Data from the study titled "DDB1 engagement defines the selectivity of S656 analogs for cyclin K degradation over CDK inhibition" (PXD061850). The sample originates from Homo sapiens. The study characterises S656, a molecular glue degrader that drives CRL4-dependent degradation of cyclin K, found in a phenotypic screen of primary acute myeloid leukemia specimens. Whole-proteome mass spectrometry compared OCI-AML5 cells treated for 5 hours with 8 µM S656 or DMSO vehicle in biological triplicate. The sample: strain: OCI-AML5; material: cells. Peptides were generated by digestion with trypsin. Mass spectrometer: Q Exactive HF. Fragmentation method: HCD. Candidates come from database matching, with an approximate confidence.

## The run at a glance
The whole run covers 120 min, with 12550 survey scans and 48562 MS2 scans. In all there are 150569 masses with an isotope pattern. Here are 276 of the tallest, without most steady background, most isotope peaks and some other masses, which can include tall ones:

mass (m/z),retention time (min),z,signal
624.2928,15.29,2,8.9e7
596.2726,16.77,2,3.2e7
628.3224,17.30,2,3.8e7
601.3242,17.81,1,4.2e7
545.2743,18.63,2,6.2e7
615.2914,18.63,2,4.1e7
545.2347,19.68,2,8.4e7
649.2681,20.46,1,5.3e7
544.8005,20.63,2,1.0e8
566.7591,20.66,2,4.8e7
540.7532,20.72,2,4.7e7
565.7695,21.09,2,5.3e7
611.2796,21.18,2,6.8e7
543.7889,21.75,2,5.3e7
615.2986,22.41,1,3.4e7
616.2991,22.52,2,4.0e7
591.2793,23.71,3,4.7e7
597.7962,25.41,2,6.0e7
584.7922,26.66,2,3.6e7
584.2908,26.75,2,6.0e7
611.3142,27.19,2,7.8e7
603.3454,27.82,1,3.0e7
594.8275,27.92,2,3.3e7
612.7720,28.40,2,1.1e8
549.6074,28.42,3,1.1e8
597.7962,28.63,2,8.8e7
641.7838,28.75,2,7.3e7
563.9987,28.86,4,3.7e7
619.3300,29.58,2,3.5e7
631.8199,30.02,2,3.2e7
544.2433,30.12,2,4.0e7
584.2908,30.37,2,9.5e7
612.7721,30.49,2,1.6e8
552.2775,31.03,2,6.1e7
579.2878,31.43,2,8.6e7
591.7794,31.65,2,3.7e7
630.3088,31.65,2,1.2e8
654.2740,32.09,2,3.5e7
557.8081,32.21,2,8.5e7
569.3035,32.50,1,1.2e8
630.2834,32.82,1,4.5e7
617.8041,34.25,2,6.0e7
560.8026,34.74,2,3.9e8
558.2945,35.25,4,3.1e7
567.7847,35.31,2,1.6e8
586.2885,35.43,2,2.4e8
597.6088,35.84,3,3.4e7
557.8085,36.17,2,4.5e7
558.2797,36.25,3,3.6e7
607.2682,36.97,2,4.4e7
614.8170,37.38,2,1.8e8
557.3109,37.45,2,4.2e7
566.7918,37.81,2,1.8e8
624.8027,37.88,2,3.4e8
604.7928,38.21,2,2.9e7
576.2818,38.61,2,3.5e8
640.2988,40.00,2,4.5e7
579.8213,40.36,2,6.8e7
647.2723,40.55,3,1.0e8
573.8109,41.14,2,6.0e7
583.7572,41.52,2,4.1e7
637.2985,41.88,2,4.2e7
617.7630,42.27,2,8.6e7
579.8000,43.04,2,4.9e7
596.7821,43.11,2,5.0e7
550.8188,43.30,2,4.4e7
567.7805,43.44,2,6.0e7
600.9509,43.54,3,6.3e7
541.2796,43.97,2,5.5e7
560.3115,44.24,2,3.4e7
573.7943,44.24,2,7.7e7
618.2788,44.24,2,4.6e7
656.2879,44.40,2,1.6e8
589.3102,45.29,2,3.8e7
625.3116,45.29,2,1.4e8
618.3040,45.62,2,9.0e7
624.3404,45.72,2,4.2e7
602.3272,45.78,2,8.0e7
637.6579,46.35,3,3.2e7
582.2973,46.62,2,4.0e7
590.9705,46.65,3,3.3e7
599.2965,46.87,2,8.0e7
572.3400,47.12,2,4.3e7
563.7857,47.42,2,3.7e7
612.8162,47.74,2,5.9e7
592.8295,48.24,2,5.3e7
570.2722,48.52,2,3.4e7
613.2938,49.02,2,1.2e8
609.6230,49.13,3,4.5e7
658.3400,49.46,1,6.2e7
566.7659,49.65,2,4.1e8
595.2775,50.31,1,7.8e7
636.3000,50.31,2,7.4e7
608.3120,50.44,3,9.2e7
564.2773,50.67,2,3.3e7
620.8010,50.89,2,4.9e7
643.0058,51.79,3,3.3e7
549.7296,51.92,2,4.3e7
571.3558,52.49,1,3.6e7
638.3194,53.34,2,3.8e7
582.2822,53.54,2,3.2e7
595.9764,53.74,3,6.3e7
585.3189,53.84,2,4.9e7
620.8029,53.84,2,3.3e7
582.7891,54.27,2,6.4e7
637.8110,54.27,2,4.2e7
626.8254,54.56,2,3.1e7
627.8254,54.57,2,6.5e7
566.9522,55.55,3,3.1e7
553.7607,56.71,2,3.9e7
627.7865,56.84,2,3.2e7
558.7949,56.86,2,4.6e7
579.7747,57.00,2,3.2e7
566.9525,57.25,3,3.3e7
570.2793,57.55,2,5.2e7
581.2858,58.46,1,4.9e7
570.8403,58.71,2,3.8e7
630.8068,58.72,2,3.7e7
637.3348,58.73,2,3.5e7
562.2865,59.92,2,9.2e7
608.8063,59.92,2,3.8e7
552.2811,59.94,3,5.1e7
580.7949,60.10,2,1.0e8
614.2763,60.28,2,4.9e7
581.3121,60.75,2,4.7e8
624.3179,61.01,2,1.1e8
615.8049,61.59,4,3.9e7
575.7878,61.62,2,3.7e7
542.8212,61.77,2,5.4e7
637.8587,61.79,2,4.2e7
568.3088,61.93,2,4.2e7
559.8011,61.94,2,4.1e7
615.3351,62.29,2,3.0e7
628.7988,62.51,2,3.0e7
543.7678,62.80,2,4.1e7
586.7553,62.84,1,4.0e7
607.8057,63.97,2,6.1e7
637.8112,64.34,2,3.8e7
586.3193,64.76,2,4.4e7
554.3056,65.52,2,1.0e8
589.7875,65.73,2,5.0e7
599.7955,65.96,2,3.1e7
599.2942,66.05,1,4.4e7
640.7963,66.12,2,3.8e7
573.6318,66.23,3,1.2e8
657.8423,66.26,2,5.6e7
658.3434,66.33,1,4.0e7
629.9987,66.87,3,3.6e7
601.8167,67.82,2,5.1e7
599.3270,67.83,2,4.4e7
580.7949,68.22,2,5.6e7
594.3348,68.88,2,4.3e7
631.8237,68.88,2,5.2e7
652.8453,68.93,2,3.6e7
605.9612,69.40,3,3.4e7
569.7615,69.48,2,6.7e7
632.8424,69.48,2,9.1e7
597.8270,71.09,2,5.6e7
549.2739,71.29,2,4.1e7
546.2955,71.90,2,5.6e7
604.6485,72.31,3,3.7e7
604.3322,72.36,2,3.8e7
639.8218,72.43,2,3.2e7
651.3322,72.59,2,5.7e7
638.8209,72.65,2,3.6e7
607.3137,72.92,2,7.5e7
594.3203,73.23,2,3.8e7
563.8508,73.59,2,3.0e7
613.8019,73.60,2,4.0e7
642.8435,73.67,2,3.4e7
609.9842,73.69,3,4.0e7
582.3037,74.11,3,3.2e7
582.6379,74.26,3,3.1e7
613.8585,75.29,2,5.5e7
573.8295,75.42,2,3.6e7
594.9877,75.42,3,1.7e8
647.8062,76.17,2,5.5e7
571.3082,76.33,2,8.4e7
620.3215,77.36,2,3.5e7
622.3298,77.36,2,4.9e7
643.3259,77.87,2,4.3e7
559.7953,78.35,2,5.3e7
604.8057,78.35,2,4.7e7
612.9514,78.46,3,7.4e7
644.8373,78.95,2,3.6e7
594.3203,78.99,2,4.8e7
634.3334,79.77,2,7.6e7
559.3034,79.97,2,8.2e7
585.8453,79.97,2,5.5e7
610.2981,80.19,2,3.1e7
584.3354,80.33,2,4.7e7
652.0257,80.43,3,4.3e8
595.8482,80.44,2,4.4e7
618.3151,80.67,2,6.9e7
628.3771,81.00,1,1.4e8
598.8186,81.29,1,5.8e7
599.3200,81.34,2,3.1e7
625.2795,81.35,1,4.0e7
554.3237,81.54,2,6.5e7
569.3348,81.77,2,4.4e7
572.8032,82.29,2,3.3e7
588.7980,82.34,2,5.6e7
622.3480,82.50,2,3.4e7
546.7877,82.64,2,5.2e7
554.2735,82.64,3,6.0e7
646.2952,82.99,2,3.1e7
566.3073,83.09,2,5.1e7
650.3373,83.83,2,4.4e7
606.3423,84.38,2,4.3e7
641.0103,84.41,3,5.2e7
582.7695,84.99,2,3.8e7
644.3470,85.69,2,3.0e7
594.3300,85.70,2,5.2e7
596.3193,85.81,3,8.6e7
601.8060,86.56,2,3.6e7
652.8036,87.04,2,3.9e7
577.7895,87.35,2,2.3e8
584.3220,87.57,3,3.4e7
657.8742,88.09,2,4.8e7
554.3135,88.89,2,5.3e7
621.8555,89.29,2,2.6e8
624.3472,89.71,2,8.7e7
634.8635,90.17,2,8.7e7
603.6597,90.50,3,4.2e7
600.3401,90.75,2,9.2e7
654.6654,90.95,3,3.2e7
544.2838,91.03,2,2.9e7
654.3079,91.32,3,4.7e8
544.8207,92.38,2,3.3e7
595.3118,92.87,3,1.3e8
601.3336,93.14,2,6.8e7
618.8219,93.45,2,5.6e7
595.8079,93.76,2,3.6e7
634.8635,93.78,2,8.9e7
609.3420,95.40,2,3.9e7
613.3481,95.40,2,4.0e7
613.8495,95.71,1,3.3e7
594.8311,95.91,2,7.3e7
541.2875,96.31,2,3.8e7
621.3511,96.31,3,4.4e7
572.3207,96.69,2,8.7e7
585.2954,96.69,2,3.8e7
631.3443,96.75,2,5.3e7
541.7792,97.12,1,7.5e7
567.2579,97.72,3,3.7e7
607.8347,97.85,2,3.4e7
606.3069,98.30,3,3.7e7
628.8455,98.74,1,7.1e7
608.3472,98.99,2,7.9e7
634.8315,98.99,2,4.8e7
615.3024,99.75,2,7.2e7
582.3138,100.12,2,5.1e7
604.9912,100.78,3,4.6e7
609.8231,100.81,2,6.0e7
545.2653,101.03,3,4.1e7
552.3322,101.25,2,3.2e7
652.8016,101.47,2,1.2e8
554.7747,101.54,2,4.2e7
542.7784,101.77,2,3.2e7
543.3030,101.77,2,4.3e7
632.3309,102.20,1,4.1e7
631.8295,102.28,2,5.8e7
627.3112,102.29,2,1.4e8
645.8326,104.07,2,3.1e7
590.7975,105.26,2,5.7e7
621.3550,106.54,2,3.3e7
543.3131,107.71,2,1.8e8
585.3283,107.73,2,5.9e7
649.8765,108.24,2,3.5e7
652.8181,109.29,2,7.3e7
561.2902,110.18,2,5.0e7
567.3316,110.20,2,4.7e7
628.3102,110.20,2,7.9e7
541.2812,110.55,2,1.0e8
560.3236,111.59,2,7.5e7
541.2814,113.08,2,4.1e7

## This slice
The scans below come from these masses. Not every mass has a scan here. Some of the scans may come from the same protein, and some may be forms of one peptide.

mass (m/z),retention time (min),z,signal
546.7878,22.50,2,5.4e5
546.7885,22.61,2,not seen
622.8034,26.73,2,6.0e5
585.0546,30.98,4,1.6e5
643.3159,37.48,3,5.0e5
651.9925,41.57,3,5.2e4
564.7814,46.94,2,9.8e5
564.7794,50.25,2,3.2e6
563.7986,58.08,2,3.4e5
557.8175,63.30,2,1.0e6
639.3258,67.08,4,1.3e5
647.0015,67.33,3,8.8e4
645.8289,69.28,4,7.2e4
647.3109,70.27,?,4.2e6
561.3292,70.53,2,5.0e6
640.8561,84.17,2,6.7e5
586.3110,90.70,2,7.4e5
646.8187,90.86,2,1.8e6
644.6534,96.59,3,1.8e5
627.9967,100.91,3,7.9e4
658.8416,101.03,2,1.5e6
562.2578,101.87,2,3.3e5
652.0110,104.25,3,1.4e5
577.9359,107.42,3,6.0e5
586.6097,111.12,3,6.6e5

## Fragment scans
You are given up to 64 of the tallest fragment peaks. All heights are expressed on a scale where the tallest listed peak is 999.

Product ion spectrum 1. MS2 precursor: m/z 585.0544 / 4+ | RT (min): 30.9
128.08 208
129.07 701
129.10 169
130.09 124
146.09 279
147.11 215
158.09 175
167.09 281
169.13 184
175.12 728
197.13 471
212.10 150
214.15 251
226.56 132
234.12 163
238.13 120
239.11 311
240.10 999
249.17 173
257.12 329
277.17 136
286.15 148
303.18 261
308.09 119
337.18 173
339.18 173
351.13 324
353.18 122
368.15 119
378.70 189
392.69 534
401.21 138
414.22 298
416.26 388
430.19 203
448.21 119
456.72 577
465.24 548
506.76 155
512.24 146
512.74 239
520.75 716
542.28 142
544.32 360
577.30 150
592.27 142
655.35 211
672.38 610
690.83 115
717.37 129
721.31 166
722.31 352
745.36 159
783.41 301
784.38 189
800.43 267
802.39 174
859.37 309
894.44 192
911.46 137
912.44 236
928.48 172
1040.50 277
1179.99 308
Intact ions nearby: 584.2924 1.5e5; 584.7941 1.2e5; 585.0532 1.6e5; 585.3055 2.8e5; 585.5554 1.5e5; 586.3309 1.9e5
Annotation: 175.12 y(1) +R; 303.18 y(2) +Q; 416.26 y(3) +L; 544.32 y(4) +Q; 672.38 y(5) +Q; 800.43 y(6) +Q; 928.48 y(7) +Q; 277.17 b(2) +[Delta:H(2)C(2)]-LH; 414.22 b(3) +H; 542.28 b(4) +Q; 784.38 b(6) +NQ; 392.69 b(6)++; 912.44 b(7) +Q; 456.72 b(7)++; 1040.50 b(8) +Q; 520.75 b(8)++; 577.30 b(9)++ +I; 158.09 y(1)-NH3; 286.15 y(2)-NH3; 655.35 y(5)-NH3; 783.41 y(6)-NH3; 911.46 y(7)-NH3; 894.44 b(7)-H2O; 448.21 b(7)-NH3++; 512.24 b(8)-NH3++; 249.17 a(2); 257.12 int(QQ)
Possible identities:
1. [Delta:H(2)C(2)]-LHHQNQQQIQQQQQQLQR [90%]

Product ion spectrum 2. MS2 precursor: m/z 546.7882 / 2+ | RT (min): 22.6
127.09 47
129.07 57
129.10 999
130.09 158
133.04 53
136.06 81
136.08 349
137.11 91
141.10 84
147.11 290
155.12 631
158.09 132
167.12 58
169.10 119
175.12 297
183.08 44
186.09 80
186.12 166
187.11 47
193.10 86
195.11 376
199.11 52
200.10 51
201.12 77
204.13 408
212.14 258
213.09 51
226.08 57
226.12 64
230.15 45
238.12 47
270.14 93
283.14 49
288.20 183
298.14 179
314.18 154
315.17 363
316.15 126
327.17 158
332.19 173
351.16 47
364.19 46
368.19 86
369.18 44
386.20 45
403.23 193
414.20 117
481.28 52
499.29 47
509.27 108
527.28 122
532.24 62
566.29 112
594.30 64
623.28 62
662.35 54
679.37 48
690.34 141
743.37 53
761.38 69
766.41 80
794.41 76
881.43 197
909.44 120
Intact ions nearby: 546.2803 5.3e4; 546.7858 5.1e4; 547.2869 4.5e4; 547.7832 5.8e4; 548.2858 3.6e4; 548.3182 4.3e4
Annotation: 147.11 y(1) +K; 204.13 y(2) +G; 332.19 y(3) +Q; 403.23 y(4) +A; 566.29 y(5) +Y; 679.37 y(6) +L; 766.41 y(7) +S; 881.43 y(8) +D; 212.14 b(2) +[Delta:H(2)C(2)]-GK; 327.17 b(3) +D; 414.20 b(4) +S; 527.28 b(5) +L; 690.34 b(6) +Y; 761.38 b(7) +A; 129.10 y(1)-H2O; 130.09 y(1)-NH3; 186.12 y(2)-H2O; 187.11 y(2)-NH3; 314.18 y(3)-H2O; 315.17 y(3)-NH3; 386.20 y(4)-NH3; 662.35 y(6)-NH3; 195.11 b(2)-NH3; 509.27 b(5)-H2O; 743.37 b(7)-H2O; 499.29 a(5); 158.09 int(QG-CO); 186.09 int(QG); 200.10 int(AQ); 201.12 int(SL); 298.14 int(DSL-H2O); 316.15 int(DSL); 364.19 int(SLY); 136.08 Y immonium
Possible identities:
1. [Delta:H(2)C(2)]-GKDSLYAQGK [90%]

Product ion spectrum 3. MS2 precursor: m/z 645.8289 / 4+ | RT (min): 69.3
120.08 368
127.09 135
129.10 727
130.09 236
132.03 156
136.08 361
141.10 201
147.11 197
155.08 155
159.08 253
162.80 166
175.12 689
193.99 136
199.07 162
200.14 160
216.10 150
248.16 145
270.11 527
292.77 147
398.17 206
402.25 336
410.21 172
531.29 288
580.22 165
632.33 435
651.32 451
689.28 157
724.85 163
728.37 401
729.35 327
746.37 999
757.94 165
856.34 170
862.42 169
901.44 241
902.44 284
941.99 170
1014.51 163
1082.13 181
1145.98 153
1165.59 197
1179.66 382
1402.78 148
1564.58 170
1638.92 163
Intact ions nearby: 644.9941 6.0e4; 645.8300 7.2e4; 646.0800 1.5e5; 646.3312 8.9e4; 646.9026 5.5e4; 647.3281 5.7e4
Annotation: 175.12 y(1) +R; 402.25 y(3) +NI; 531.29 y(4) +E; 632.33 y(5) +T; 746.37 y(6) +N; 270.11 b(2) +[Delta:H(2)C(2)]-DQ; 398.17 b(3) +Q; 651.32 b(10)++; 724.85 b(11)++ +F; 728.37 y(6)-H2O; 729.35 y(6)-NH3; 1014.51 y(9)-NH3; 216.10 int(NT); 120.08 F immonium; 136.08 Y immonium
Possible identities:
1. [Delta:H(2)C(2)]-DQQQKPLYHHFTTAINTENIR [40%]

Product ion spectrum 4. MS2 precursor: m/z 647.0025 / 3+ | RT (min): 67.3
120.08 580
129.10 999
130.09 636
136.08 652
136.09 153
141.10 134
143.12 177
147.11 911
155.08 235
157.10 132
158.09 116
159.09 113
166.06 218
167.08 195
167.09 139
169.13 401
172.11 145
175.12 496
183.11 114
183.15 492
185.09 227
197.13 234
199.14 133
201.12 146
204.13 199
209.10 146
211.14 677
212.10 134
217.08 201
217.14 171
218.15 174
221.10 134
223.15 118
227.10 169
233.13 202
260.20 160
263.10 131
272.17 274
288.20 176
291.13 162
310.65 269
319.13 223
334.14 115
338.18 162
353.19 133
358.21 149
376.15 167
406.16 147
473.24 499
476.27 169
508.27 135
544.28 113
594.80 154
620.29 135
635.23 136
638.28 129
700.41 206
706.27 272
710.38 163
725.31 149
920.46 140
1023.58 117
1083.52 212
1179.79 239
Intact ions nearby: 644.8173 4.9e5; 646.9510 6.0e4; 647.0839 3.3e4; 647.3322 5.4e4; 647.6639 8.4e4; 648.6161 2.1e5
Annotation: 147.11 y(1) +K; 260.20 y(2) +I; 476.27 y(4) +SE; 1023.58 y(9); 635.23 b(5); 706.27 b(6) +A; 129.10 y(1)-H2O; 130.09 y(1)-NH3
Possible identities:
1. AC[Carbamidomethyl]EHHAPLPSHLISEIK [90%]

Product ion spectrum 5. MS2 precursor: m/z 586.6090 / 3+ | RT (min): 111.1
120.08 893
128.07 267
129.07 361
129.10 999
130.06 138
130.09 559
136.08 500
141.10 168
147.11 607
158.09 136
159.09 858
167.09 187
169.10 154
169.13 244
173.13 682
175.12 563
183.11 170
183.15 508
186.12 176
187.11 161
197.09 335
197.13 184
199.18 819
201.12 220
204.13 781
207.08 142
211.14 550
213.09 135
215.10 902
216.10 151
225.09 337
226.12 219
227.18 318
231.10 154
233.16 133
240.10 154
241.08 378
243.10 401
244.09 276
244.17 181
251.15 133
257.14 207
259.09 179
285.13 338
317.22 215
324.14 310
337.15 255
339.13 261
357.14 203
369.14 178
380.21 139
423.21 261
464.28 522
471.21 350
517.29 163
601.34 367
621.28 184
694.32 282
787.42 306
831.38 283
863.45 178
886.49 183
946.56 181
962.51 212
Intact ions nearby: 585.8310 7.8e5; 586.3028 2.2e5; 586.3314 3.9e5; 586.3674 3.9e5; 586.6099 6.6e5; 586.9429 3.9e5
Annotation: 147.11 y(1) +K; 204.13 y(2) +G; 317.22 y(3) +L; 464.28 y(4) +F; 601.34 y(5) +H; 787.42 y(6) +W; 886.49 y(7) +V; 243.10 b(2) +[Delta:H(2)C(2)]-ES; 357.14 b(3) +N; 129.10 y(1)-H2O; 130.09 y(1)-NH3; 186.12 y(2)-H2O; 187.11 y(2)-NH3; 225.09 b(2)-H2O; 339.13 b(3)-H2O; 128.07 a(1); 215.10 a(2); 423.21 int(VWH); 471.21 int(WHF); 120.08 F immonium; 159.09 W immonium
Possible identities:
1. [Delta:H(2)C(2)]-ESNEEEQVWHFLGK [85%]

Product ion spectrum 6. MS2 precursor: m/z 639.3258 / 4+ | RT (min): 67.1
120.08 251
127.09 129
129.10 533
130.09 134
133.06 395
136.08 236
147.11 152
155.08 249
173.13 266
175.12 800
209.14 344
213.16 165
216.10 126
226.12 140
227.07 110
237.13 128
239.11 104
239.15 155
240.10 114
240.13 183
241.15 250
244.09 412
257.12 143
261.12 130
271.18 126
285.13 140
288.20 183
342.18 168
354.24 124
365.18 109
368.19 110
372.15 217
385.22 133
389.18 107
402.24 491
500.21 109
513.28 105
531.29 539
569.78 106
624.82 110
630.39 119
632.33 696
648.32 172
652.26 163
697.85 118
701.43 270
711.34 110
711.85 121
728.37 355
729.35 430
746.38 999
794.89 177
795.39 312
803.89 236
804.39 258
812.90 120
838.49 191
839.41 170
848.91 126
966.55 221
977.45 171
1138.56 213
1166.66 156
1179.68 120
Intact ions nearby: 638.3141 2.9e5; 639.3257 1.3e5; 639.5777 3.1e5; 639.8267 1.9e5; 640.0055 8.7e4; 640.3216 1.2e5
Annotation: 175.12 y(1) +R; 288.20 y(2) +I; 402.24 y(3) +N; 531.29 y(4) +E; 632.33 y(5) +T; 746.38 y(6) +N; 244.09 b(2) +DQ; 372.15 b(3) +Q; 500.21 b(4) +Q; 1138.56 b(9); 569.78 b(9)++; 711.85 b(11)++ +HF; 812.90 b(13)++ +TT; 271.18 y(2)-NH3; 385.22 y(3)-NH3; 513.28 y(4)-H2O; 728.37 y(6)-H2O; 729.35 y(6)-NH3; 365.18 y(6)-NH3++; 227.07 b(2)-NH3; 803.89 b(13)-H2O++; 839.41 b(14)-H2O++; 216.10 a(2); 257.12 int(QQ); 285.13 int(HF); 648.32 int(PLYHH); 795.39 int(PLYHHF); 120.08 F immonium; 136.08 Y immonium; 804.39 b(13)-H2O++ isotope
Possible identities:
1. DQQQKPLYHHFTTAINTENIR [99%]
Likely also present: HVEDGNVTVQHAALSALR (3+), giving 237.13 b(2); 630.39 y(6); 652.26 b(6); 701.43 y(7); 838.49 y(8); 966.55 y(9); 1166.66 y(11)

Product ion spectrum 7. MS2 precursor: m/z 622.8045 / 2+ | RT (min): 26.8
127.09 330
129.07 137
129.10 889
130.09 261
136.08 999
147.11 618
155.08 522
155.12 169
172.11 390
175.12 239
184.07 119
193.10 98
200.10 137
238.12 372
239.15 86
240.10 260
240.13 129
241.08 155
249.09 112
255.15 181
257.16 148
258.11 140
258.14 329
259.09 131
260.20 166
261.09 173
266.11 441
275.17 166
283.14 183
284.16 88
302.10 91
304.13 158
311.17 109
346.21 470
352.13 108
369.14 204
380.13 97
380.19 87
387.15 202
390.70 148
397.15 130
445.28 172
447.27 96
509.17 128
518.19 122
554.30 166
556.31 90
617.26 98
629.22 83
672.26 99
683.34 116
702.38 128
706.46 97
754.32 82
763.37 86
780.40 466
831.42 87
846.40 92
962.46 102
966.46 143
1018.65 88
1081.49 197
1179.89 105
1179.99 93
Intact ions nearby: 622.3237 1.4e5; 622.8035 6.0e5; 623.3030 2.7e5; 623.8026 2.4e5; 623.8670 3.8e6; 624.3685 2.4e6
Annotation: 147.11 y(1) +K; 275.17 y(2) +Q; 346.21 y(3) +A; 445.28 y(4) +V; 702.38 y(6) +EQ; 831.42 y(7) +E; 962.46 y(8) +M; 155.08 b(1) +[Delta:H(2)C(2)]-Q; 283.14 b(2) +Q; 672.26 b(5) +MEE; 129.10 y(1)-H2O; 130.09 y(1)-NH3; 257.16 y(2)-H2O; 258.14 y(2)-NH3; 556.31 y(5)-NH3; 266.11 b(2)-NH3; 397.15 b(3)-NH3; 127.09 a(1); 255.15 a(2); 369.14 int(EEQ-H2O); 387.15 int(EEQ); 518.19 int(QMEE)
Possible identities:
1. [Delta:H(2)C(2)]-QQMEEQVAQK [90%]

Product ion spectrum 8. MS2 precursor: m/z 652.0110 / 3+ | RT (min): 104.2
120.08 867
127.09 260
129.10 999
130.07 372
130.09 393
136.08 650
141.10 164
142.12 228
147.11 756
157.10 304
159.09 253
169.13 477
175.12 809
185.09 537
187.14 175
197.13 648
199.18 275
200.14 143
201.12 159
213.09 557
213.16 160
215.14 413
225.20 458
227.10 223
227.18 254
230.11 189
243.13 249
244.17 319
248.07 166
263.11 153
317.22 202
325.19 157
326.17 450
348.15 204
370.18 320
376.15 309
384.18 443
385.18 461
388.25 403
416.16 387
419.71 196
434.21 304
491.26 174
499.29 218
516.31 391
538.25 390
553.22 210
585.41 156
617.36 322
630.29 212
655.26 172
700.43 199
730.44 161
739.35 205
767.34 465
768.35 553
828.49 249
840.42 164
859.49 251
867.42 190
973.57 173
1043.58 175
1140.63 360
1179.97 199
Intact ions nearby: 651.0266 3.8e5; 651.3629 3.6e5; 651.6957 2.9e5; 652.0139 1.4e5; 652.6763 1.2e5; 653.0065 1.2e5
Annotation: 175.12 y(1) +R; 585.41 y(5); 700.43 y(6) +D; 828.49 y(7) +Q; 1043.58 y(9) +SQ; 1140.63 y(10) +P; 197.13 b(2) +[Delta:H(2)C(2)]-LG; 326.17 b(3) +E; 538.25 b(5) +PD; 169.13 a(2); 376.15 int(PDY); 136.08 Y immonium
Possible identities:
1. [Delta:H(2)C(2)]-LGEPDYIPSQQDILLAR [90%]

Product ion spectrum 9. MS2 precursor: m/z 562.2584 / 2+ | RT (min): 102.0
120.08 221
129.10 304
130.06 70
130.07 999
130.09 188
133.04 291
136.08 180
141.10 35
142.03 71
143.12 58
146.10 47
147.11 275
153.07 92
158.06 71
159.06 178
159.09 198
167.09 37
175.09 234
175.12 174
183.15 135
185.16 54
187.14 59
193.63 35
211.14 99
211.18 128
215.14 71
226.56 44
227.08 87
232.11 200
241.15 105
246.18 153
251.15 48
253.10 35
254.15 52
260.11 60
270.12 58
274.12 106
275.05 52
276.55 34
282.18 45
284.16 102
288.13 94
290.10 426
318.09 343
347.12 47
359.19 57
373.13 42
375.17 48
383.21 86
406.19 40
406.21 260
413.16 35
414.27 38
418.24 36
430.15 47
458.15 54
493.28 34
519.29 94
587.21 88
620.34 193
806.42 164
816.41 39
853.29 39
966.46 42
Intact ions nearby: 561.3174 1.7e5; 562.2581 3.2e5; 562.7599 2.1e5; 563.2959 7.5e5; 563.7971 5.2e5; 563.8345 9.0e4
Annotation: 147.11 y(1) +K; 246.18 y(2) +V; 406.21 y(3) +C[Carbamidomethyl]; 519.29 y(4) +L; 620.34 y(5) +T; 806.42 y(6) +W; 966.46 y(7) +C[Carbamidomethyl]; 158.06 b(1) +[Delta:H(2)C(2)]-M; 318.09 b(2) +C[Carbamidomethyl]; 129.10 y(1)-H2O; 130.09 y(1)-NH3; 587.21 b(4)-H2O; 130.07 a(1); 290.10 a(2); 187.14 int(TL-CO); 215.14 int(TL); 232.11 int(C[Carbamidomethyl]V-CO); 260.11 int(C[Carbamidomethyl]V); 270.12 int(WT-H2O); 274.12 int(LC[Carbamidomethyl]); 288.13 int(WT); 347.12 int(C[Carbamidomethyl]W); 375.17 int(TLC[Carbamidomethyl]); 133.04 C(cam) immonium; 159.09 W immonium
Possible identities:
1. [Delta:H(2)C(2)]-MC[Carbamidomethyl]WTLC[Carbamidomethyl]VK [90%]

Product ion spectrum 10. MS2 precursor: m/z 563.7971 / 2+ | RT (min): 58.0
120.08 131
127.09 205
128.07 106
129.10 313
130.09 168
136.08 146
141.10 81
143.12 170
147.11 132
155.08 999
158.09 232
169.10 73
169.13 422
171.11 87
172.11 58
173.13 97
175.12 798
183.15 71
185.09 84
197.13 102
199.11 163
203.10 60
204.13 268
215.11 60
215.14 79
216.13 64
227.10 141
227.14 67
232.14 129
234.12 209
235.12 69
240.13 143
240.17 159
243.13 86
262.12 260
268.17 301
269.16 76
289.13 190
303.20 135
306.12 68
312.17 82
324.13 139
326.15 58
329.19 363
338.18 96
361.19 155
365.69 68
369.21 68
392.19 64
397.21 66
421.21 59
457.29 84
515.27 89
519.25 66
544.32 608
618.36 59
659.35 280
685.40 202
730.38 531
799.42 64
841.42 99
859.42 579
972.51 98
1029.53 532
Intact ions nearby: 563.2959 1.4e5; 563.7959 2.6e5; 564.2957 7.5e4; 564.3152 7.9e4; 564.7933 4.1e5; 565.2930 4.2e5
Annotation: 175.12 y(1) +R; 232.14 y(2) +G; 329.19 y(3) +P; 457.29 y(4) +K; 544.32 y(5) +S; 659.35 y(6) +D; 730.38 y(7) +A; 365.69 y(7)++; 859.42 y(8) +E; 972.51 y(9) +L; 1029.53 y(10) +G; 515.27 y(10)++; 155.08 b(2) +PG; 268.17 b(3) +L; 397.21 b(4) +E; 158.09 y(1)-NH3; 215.11 y(2)-NH3; 312.17 y(3)-NH3; 841.42 y(8)-H2O; 421.21 y(8)-H2O++; 127.09 a(2); 240.17 a(3); 369.21 a(4); 143.12 int(GL-CO); 171.11 int(GL); 215.14 int(LE-CO); 216.13 int(SK); 243.13 int(LE)
Possible identities:
1. PGLEADSKPGR [99%]

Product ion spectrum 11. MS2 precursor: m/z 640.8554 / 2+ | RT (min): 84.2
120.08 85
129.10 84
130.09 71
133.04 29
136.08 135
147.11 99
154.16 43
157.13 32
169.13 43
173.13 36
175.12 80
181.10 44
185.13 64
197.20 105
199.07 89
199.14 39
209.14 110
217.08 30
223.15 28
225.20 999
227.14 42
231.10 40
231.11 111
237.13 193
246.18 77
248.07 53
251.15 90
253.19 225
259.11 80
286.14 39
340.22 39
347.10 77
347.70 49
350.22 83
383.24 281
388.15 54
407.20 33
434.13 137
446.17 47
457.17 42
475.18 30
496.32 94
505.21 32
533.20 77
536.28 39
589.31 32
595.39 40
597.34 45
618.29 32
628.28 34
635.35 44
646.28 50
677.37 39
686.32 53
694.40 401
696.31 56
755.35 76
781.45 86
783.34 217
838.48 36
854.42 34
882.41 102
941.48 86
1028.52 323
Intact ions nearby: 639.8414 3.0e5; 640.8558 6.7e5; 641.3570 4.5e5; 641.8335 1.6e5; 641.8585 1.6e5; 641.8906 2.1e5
Annotation: 147.11 y(1) +K; 246.18 y(2) +V; 383.24 y(3) +H; 496.32 y(4) +I; 595.39 y(5) +V; 781.45 y(7) +GE; 941.48 y(8) +C[Carbamidomethyl]; 1028.52 y(9) +S; 253.19 b(2) +[Delta:H(2)C(2)]-IL; 340.22 b(3) +S; 686.32 b(6) +C[Carbamidomethyl]GE; 129.10 y(1)-H2O; 130.09 y(1)-NH3; 225.20 a(2); 209.14 int(HV-CO); 223.15 int(IH-CO); 237.13 int(HV); 248.07 int(SC[Carbamidomethyl]); 251.15 int(IH); 286.14 int(GEV); 347.10 int(C[Carbamidomethyl]GE); 350.22 int(VIH); 434.13 int(SC[Carbamidomethyl]GE); 446.17 int(C[Carbamidomethyl]GEV); 133.04 C(cam) immonium
Possible identities:
1. [Delta:H(2)C(2)]-ILSC[Carbamidomethyl]GEVIHVK [90%]

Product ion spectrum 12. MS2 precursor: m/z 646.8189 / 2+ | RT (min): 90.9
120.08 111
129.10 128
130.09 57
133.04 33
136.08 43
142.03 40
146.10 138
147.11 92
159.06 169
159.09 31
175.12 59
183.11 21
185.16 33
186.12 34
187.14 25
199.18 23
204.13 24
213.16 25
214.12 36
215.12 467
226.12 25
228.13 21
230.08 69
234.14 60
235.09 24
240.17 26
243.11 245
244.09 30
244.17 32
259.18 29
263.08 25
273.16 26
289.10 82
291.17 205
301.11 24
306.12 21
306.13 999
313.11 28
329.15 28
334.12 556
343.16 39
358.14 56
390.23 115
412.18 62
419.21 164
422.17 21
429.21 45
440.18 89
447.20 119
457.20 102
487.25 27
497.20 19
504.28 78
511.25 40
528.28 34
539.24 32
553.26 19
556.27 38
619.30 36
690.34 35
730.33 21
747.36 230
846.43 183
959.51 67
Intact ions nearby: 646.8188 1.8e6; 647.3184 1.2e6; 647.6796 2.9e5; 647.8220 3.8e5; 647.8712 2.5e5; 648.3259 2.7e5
Annotation: 147.11 y(1) +K; 234.14 y(2) +S; 291.17 y(3) +G; 390.23 y(4) +V; 504.28 y(5) +N; 619.30 y(6) +D; 690.34 y(7) +A; 747.36 y(8) +G; 846.43 y(9) +V; 959.51 y(10) +I; 334.12 b(2) +[Delta:H(2)C(2)]-C[Carbamidomethyl]F; 447.20 b(3) +I; 129.10 y(1)-H2O; 130.09 y(1)-NH3; 273.16 y(3)-H2O; 487.25 y(5)-NH3; 730.33 y(8)-NH3; 159.06 a(1); 306.13 a(2); 419.21 a(3); 185.16 int(IV-CO); 186.12 int(NV-CO); 213.16 int(IV); 214.12 int(NV); 228.13 int(VGA); 230.08 int(DN); 244.09 int(GAD); 301.11 int(ADN); 329.15 int(DNV); 343.16 int(VGAD); 358.14 int(GADN); 120.08 F immonium; 133.04 C(cam) immonium
Possible identities:
1. [Delta:H(2)C(2)]-C[Carbamidomethyl]FIVGADNVGSK [90%]

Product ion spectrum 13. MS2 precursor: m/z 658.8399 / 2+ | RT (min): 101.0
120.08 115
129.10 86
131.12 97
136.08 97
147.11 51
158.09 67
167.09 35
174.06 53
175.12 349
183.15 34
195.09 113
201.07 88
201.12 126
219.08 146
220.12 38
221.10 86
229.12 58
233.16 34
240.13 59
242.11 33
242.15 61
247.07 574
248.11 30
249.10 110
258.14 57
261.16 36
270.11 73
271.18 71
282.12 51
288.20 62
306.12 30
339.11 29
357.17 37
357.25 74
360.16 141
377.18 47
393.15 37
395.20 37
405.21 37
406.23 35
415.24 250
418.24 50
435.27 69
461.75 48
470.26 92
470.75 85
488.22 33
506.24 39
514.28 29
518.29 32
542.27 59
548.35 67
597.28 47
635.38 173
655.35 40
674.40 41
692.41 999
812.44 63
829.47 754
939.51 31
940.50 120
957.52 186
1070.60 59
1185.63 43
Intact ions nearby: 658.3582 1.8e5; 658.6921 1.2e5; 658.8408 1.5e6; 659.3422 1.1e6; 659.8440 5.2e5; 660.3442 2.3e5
Annotation: 175.12 y(1) +R; 829.47 y(8); 415.24 y(8)++; 957.52 y(10) +GA; 1070.60 y(11) +L; 247.07 b(2) +[Acetyl]-M[Oxidation]G; 360.16 b(3) +L; 488.22 b(5) +GA; 158.09 y(1)-NH3; 812.44 y(8)-NH3; 406.23 y(8)-H2O++; 939.51 y(10)-H2O; 940.50 y(10)-NH3; 470.26 y(10)-H2O++; 470.75 y(10)-NH3++; 219.08 a(2); 242.15 int(LGA)
Possible identities:
1. [Acetyl]-M[Oxidation]GLGAGPGQTLTR [40%]
2. DMLQWDPKKR [10%]

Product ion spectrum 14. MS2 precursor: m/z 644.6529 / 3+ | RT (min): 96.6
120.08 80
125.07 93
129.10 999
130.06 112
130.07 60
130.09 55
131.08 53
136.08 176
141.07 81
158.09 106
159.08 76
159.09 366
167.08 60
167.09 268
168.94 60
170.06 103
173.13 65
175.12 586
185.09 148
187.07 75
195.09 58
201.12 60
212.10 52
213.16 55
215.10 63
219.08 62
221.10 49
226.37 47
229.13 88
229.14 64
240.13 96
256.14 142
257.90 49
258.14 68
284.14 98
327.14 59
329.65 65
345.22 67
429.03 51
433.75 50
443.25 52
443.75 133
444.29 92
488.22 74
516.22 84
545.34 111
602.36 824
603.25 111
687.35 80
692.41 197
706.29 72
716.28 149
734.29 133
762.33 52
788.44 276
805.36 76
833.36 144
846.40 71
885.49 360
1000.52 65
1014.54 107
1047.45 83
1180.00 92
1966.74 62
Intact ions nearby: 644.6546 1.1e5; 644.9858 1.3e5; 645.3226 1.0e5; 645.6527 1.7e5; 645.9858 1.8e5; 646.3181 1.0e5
Annotation: 175.12 y(1) +R; 345.22 y(3) +VA; 444.29 y(4) +V; 545.34 y(5) +T; 602.36 y(6) +G; 788.44 y(7) +W; 885.49 y(8) +P; 443.25 y(8)++; 1000.52 y(9) +D; 159.08 b(2) +AS; 516.22 b(5) +YGH; 603.25 b(6) +S; 734.29 b(7) +M; 833.36 b(8) +V; 1047.45 b(10) +VD; 158.09 y(1)-NH3; 229.13 y(2)-NH3; 141.07 b(2)-H2O; 716.28 b(7)-H2O; 131.08 a(2); 488.22 a(5); 706.29 a(7); 805.36 a(8); 167.09 int(GH-CO); 173.13 int(TV-CO); 195.09 int(GH); 201.12 int(TV); 215.10 int(VD); 219.08 int(SM); 240.13 int(GTV-H2O); 256.14 int(PW-CO); 258.14 int(GTV); 284.14 int(PW); 136.08 Y immonium; 159.09 W immonium
Possible identities:
1. ASYGHSMVVDPWGTVVAR [99%]

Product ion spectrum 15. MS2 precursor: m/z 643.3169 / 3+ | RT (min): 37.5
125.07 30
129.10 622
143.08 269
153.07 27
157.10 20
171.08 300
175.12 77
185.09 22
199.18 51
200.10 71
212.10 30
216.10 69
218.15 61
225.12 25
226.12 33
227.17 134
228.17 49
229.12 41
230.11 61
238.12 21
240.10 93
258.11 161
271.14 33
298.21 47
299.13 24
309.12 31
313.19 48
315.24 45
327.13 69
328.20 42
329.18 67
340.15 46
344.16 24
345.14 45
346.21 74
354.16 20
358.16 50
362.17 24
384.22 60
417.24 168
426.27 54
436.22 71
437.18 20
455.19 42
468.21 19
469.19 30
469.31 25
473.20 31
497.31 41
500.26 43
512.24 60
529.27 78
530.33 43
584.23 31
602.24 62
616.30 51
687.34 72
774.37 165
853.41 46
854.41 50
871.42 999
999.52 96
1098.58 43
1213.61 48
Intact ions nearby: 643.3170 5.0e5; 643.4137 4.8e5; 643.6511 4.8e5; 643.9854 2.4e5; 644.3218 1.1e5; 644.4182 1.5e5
Annotation: 175.12 y(1) +R; 529.27 y(4) +PQE; 616.30 y(5) +S; 687.34 y(6) +A; 774.37 y(7) +S; 871.42 y(8) +P; 436.22 y(8)++; 999.52 y(9) +K; 500.26 y(9)++; 1098.58 y(10) +V; 1213.61 y(11) +D; 171.08 b(2) +[Delta:H(2)C(2)]-SG; 258.11 b(3) +S; 345.14 b(4) +S; 473.20 b(5) +Q; 602.24 b(6) +E; 512.24 y(4)-NH3; 853.41 y(8)-H2O; 854.41 y(8)-NH3; 153.07 b(2)-H2O; 240.10 b(3)-H2O; 327.13 b(4)-H2O; 455.19 b(5)-H2O; 584.23 b(6)-H2O; 143.08 a(2); 230.11 a(3); 157.10 int(PS-CO); 185.09 int(PS); 216.10 int(SQ); 226.12 int(PQ); 228.17 int(VK); 229.12 int(LD); 313.19 int(KPS); 340.15 int(ELD-H2O); 358.16 int(ELD); 384.22 int(KPSA)
Possible identities:
1. [Delta:H(2)C(2)]-SGSSQELDVKPSASPQER [90%]

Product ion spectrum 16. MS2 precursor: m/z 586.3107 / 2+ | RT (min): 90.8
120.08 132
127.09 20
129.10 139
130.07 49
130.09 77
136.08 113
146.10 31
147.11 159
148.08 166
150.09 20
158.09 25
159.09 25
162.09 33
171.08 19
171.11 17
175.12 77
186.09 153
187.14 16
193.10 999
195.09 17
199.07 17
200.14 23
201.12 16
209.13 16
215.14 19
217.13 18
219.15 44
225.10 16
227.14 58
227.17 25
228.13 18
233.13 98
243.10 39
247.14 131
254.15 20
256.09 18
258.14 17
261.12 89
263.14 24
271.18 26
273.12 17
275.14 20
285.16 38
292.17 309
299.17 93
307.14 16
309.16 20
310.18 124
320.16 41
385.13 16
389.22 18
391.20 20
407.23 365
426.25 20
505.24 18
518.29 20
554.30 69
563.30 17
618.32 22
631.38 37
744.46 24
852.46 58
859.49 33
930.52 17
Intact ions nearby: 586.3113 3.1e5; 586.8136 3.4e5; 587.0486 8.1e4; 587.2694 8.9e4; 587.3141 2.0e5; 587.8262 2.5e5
Annotation: 147.11 y(1) +K; 310.18 y(2) +Y; 407.23 y(3) +P; 554.30 y(4) +F; 852.46 y(7) +ANI; 320.16 b(2) +[Carbamidomethyl]-YV; 391.20 b(3) +A; 505.24 b(4) +N; 618.32 b(5) +I; 129.10 y(1)-H2O; 130.09 y(1)-NH3; 389.22 y(3)-H2O; 193.10 a(1); 292.17 a(2); 158.09 int(AN-CO); 171.11 int(VA); 186.09 int(AN); 200.14 int(NI-CO); 228.13 int(NI); 233.13 int(PY-CO); 261.12 int(PY); 285.16 int(VAN); 299.17 int(ANI); 120.08 F immonium; 136.08 Y immonium
Possible identities:
1. [Carbamidomethyl]-YVANIFPYK [60%]
2. [Carbamidomethyl]-YVANLFPYK [10%]

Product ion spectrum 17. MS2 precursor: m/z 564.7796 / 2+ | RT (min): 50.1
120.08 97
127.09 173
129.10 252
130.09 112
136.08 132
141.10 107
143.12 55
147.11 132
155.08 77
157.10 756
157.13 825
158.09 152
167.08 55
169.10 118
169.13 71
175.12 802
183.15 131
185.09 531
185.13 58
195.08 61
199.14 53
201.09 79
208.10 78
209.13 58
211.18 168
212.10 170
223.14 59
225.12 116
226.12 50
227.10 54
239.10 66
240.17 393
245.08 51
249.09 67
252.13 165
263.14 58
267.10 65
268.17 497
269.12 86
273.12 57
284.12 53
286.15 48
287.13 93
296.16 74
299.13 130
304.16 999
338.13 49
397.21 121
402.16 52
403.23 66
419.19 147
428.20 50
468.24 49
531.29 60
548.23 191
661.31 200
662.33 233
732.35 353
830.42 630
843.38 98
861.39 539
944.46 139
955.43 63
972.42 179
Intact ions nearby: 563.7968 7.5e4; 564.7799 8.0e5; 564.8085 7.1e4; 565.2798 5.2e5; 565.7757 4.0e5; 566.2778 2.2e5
Annotation: 175.12 y(1) +R; 304.16 y(2) +E; 419.19 y(3) +D; 548.23 y(4) +E; 661.31 y(5) +L; 732.35 y(6) +A; 861.39 y(7) +E; 268.17 b(2) +[Delta:H(2)C(2)]-LQ; 397.21 b(3) +E; 468.24 b(4) +A; 158.09 y(1)-NH3; 286.15 y(2)-H2O; 287.13 y(2)-NH3; 402.16 y(3)-NH3; 843.38 y(7)-H2O; 972.42 y(8)-NH3; 240.17 a(2); 157.13 int(AL-CO); 185.13 int(AL); 201.09 int(EA); 245.08 int(ED)
Possible identities:
1. [Delta:H(2)C(2)]-LQEALEDER [90%]

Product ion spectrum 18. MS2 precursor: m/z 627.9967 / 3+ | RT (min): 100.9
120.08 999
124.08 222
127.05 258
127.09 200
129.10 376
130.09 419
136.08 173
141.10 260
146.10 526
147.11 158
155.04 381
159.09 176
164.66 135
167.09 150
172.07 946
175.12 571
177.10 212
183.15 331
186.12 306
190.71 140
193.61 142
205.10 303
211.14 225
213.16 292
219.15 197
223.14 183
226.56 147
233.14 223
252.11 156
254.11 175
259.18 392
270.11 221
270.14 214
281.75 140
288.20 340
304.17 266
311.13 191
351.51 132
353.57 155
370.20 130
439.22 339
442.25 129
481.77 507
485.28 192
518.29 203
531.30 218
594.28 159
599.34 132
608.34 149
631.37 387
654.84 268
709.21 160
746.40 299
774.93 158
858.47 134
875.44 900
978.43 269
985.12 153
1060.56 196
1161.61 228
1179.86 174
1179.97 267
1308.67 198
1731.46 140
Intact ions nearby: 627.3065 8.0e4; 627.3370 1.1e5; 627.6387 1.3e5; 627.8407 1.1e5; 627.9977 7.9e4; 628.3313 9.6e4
Annotation: 175.12 y(1) +R; 288.20 y(2) +I; 518.29 y(4) +TE; 631.37 y(5) +L; 746.40 y(6) +D; 875.44 y(7) +E; 1060.56 y(8) +K[Carbamidomethyl]; 1161.61 y(9) +T; 1308.67 y(10) +F; 654.84 y(10)++; 172.07 b(2) +GN; 155.04 b(2)-NH3; 254.11 b(3)-NH3; 311.13 b(4)-NH3; 304.17 int(VGF); 120.08 F immonium
Possible identities:
1. GNVGFVFTK[Carbamidomethyl]EDLTEIR [90%]

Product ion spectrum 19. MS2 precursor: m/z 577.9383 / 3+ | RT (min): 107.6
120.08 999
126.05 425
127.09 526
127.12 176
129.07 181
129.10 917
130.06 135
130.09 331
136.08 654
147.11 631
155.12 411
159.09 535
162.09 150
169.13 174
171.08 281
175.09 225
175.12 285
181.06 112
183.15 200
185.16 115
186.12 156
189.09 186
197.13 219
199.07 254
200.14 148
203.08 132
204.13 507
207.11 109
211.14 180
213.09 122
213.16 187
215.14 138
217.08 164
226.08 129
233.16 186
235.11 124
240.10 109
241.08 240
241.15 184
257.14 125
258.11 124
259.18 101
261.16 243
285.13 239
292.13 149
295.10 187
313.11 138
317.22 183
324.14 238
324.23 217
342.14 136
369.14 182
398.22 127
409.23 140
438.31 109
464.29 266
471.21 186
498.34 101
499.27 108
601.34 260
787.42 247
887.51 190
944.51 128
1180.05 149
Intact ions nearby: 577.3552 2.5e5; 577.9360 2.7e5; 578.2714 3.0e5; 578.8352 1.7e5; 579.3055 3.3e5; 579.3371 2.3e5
Compared with scan 5, this peptide measures about 26.01 Da lighter. Recurring here: that scan's y(1), y(2), y(3), y(4), y(5) and y(6). Moved by the same mass: that scan's b(2) to 217.08.
Annotation: 147.11 y(1) +K; 204.13 y(2) +G; 317.22 y(3) +L; 464.29 y(4) +F; 601.34 y(5) +H; 787.42 y(6) +W; 217.08 b(2) +ES; 129.10 y(1)-H2O; 130.09 y(1)-NH3; 186.12 y(2)-H2O; 499.27 y(8)-NH3++; 199.07 b(2)-H2O; 313.11 b(3)-H2O; 189.09 a(2); 398.22 int(HFL); 471.21 int(WHF); 120.08 F immonium; 159.09 W immonium
Possible identities:
1. ESNEEEQVWHFLGK [99%]

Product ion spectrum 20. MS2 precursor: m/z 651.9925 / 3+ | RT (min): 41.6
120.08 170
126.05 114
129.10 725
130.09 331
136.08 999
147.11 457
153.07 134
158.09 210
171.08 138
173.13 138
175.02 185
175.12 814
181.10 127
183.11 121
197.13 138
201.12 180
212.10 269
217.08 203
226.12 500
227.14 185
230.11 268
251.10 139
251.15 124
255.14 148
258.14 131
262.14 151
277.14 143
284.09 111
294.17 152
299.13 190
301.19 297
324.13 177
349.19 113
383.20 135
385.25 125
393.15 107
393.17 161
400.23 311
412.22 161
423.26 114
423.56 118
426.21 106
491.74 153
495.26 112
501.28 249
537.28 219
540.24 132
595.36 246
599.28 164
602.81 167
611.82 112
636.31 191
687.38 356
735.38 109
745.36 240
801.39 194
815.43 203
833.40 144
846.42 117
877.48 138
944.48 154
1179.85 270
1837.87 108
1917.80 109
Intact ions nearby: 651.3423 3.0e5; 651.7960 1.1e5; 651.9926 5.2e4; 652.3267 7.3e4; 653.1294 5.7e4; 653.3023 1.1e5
Annotation: 175.12 y(1) +R; 400.23 y(3) +PQ; 501.28 y(4) +T; 687.38 y(6) +SV; 815.43 y(7) +Q; 944.48 y(8) +E; 212.10 b(2) +[Delta:H(2)C(2)]-QG; 299.13 b(3) +S; 412.22 b(4) +I; 158.09 y(1)-NH3; 383.20 y(3)-NH3; 495.26 b(5)-H2O; 258.14 int(GSI); 540.24 int(PQANE)
Possible identities:
1. [Delta:H(2)C(2)]-QGSITSPQANEQSVTPQR [90%]

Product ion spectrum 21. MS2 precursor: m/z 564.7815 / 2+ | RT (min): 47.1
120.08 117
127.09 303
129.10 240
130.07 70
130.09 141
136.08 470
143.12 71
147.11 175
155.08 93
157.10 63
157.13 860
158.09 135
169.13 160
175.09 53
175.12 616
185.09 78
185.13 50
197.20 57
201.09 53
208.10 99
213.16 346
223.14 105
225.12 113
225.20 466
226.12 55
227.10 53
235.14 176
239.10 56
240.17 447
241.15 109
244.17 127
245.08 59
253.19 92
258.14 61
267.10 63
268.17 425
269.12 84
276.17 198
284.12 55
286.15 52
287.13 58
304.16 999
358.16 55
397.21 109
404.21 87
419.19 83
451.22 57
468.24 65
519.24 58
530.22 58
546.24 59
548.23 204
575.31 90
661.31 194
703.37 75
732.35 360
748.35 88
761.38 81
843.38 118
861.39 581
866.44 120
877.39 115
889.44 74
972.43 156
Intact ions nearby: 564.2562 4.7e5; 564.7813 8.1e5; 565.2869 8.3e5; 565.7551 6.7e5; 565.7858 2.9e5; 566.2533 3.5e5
The same precursor as scan 17, but 3 min earlier. The peaks in common include scan 17's b(4), y(1), y(2), y(3), y(4), y(5), y(6) and y(7).
Annotation: 175.12 y(1) +R; 304.16 y(2) +E; 419.19 y(3) +D; 548.23 y(4) +E; 661.31 y(5) +L; 732.35 y(6) +A; 861.39 y(7) +E; 268.17 b(2) +[Delta:H(2)C(2)]-LQ; 397.21 b(3) +E; 468.24 b(4) +A; 158.09 y(1)-NH3; 286.15 y(2)-H2O; 287.13 y(2)-NH3; 530.22 y(4)-H2O; 843.38 y(7)-H2O; 972.43 y(8)-NH3; 451.22 b(4)-NH3; 240.17 a(2); 157.13 int(AL-CO); 185.13 int(AL); 201.09 int(EA); 245.08 int(ED); 358.16 int(LED)
Possible identities:
1. [Delta:H(2)C(2)]-LQEALEDER [90%]

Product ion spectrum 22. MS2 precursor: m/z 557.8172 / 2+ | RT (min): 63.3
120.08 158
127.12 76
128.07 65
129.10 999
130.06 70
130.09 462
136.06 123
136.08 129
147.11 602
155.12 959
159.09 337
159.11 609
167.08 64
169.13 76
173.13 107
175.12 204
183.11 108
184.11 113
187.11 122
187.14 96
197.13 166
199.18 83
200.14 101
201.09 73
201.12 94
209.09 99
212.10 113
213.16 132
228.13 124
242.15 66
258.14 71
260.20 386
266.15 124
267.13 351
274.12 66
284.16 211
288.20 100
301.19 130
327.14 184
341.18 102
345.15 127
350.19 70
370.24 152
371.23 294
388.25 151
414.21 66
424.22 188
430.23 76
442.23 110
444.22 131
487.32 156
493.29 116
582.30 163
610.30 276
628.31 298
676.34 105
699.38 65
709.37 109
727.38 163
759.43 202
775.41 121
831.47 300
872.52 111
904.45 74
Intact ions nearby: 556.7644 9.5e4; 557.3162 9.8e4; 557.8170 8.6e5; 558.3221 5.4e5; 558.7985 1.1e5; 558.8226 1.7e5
Annotation: 147.11 y(1) +K; 260.20 y(2) +L; 388.25 y(3) +Q; 487.32 y(4) +V; 831.47 y(7) +GTW; 284.16 b(2) +[Delta:H(2)C(2)]-EK; 341.18 b(3) +G; 442.23 b(4) +T; 628.31 b(5) +W; 727.38 b(6) +V; 129.10 y(1)-H2O; 130.09 y(1)-NH3; 370.24 y(3)-H2O; 371.23 y(3)-NH3; 266.15 b(2)-H2O; 267.13 b(2)-NH3; 424.22 b(4)-H2O; 610.30 b(5)-H2O; 709.37 b(6)-H2O; 128.07 a(1); 699.38 a(6); 327.14 int(GTW-H2O); 345.15 int(GTW); 414.21 int(WVQ); 444.22 int(GTWV); 159.09 W immonium
Possible identities:
1. [Delta:H(2)C(2)]-EKGTWVQLK [90%]

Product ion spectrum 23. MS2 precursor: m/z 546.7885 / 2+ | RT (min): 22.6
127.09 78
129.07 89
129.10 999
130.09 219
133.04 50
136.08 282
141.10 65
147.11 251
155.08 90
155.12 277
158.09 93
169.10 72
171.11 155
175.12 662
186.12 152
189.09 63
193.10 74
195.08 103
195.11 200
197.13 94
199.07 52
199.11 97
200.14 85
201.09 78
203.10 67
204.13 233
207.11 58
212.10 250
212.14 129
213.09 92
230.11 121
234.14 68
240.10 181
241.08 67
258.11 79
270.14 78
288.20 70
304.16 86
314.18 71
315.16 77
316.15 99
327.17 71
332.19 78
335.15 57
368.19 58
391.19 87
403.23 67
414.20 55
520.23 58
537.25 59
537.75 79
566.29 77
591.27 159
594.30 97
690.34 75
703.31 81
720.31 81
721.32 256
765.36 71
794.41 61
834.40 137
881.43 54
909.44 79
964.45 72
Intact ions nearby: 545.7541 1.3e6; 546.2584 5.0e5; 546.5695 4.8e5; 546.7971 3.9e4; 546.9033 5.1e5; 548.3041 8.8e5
The same precursor as scan 2 and at about the same time. Recurring here: that scan's b(4), b(6), y(1), y(2), y(3), y(4), y(5) and y(8).
Annotation: 147.11 y(1) +K; 204.13 y(2) +G; 332.19 y(3) +Q; 403.23 y(4) +A; 566.29 y(5) +Y; 881.43 y(8) +DSL; 212.14 b(2) +[Delta:H(2)C(2)]-GK; 327.17 b(3) +D; 414.20 b(4) +S; 690.34 b(6) +LY; 129.10 y(1)-H2O; 130.09 y(1)-NH3; 186.12 y(2)-H2O; 314.18 y(3)-H2O; 315.16 y(3)-NH3; 195.11 b(2)-NH3; 316.15 int(DSL); 136.08 Y immonium
Possible identities:
1. [Delta:H(2)C(2)]-GKDSLYAQGK [85%]

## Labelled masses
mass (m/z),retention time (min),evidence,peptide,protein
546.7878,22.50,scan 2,[Delta:H(2)C(2)]-GKDSLYAQGK,RPL36A
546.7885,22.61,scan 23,[Delta:H(2)C(2)]-GKDSLYAQGK,RPL36A
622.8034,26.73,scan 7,[Delta:H(2)C(2)]-QQMEEQVAQK,SWAP70
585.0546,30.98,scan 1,[Delta:H(2)C(2)]-LHHQNQQQIQQQQQQLQR,MED15
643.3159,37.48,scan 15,[Delta:H(2)C(2)]-SGSSQELDVKPSASPQER,SRRM2
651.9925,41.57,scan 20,[Delta:H(2)C(2)]-QGSITSPQANEQSVTPQR,SRRM2
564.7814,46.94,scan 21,[Delta:H(2)C(2)]-LQEALEDER,SWAP70
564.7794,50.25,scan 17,[Delta:H(2)C(2)]-LQEALEDER,SWAP70
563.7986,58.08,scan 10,PGLEADSKPGR,DNAAF5
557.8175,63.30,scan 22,[Delta:H(2)C(2)]-EKGTWVQLK,RPL21
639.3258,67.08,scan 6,DQQQKPLYHHFTTAINTENIR,GNA13
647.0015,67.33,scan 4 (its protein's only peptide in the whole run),AC[Carbamidomethyl]EHHAPLPSHLISEIK,CDAN1 (rests on one peptide)
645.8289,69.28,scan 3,[Delta:H(2)C(2)]-DQQQKPLYHHFTTAINTENIR (only a guess),"GNA13, if the peptide is right"
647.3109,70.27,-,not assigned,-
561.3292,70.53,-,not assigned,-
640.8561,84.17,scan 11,[Delta:H(2)C(2)]-ILSC[Carbamidomethyl]GEVIHVK,PPA2
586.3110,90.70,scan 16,[Carbamidomethyl]-YVANIFPYK (uncertain),"PPA2 (or a close relative), if the peptide is right"
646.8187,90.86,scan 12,[Delta:H(2)C(2)]-C[Carbamidomethyl]FIVGADNVGSK,RPLP0 (or a close relative)
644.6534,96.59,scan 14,ASYGHSMVVDPWGTVVAR,NIT1
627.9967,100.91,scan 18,GNVGFVFTK[Carbamidomethyl]EDLTEIR,RPLP0 (or a close relative)
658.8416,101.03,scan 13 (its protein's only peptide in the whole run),[Acetyl]-M[Oxidation]GLGAGPGQTLTR (only a guess),"CIMAP1B, if the peptide is right (rests on one peptide)"
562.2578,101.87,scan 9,[Delta:H(2)C(2)]-MC[Carbamidomethyl]WTLC[Carbamidomethyl]VK,SWAP70
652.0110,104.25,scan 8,[Delta:H(2)C(2)]-LGEPDYIPSQQDILLAR,GNA13
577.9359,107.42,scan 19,ESNEEEQVWHFLGK,PPA2
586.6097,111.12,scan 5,[Delta:H(2)C(2)]-ESNEEEQVWHFLGK,PPA2

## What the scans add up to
- Scans 5, 11 and 19: 2 peptides of Inorganic pyrophosphatase 2, mitochondrial (PPA2, Q9H2U2). These scans cover residues 177-187 and 321-334 of its 334 residues. Scan 16 may belong here too.
- Scans 6 and 8: 2 peptides of Guanine nucleotide-binding protein subunit alpha-13 (GNA13, Q14344). These scans cover residues 184-200 and 336-356 of its 377 residues. Scan 3 may belong here too.
- Scans 7, 9, 17 and 21: 3 peptides of Switch-associated protein 70 (SWAP70, Q9UH65). These scans cover residues 93-100, 399-408 and 429-437 of its 585 residues.
- Scans 12 and 18: 2 peptides of Large ribosomal subunit protein uL10 (RPLP0, P05388). These scans cover residues 27-38 and 84-99 of its 317 residues. Each could also come from a close relative.
- Scans 15 and 20: 2 peptides of Serine/arginine repetitive matrix protein 2 (SRRM2, Q9UQ35). These scans cover residues 852-869 and 1539-1556 of its 2752 residues.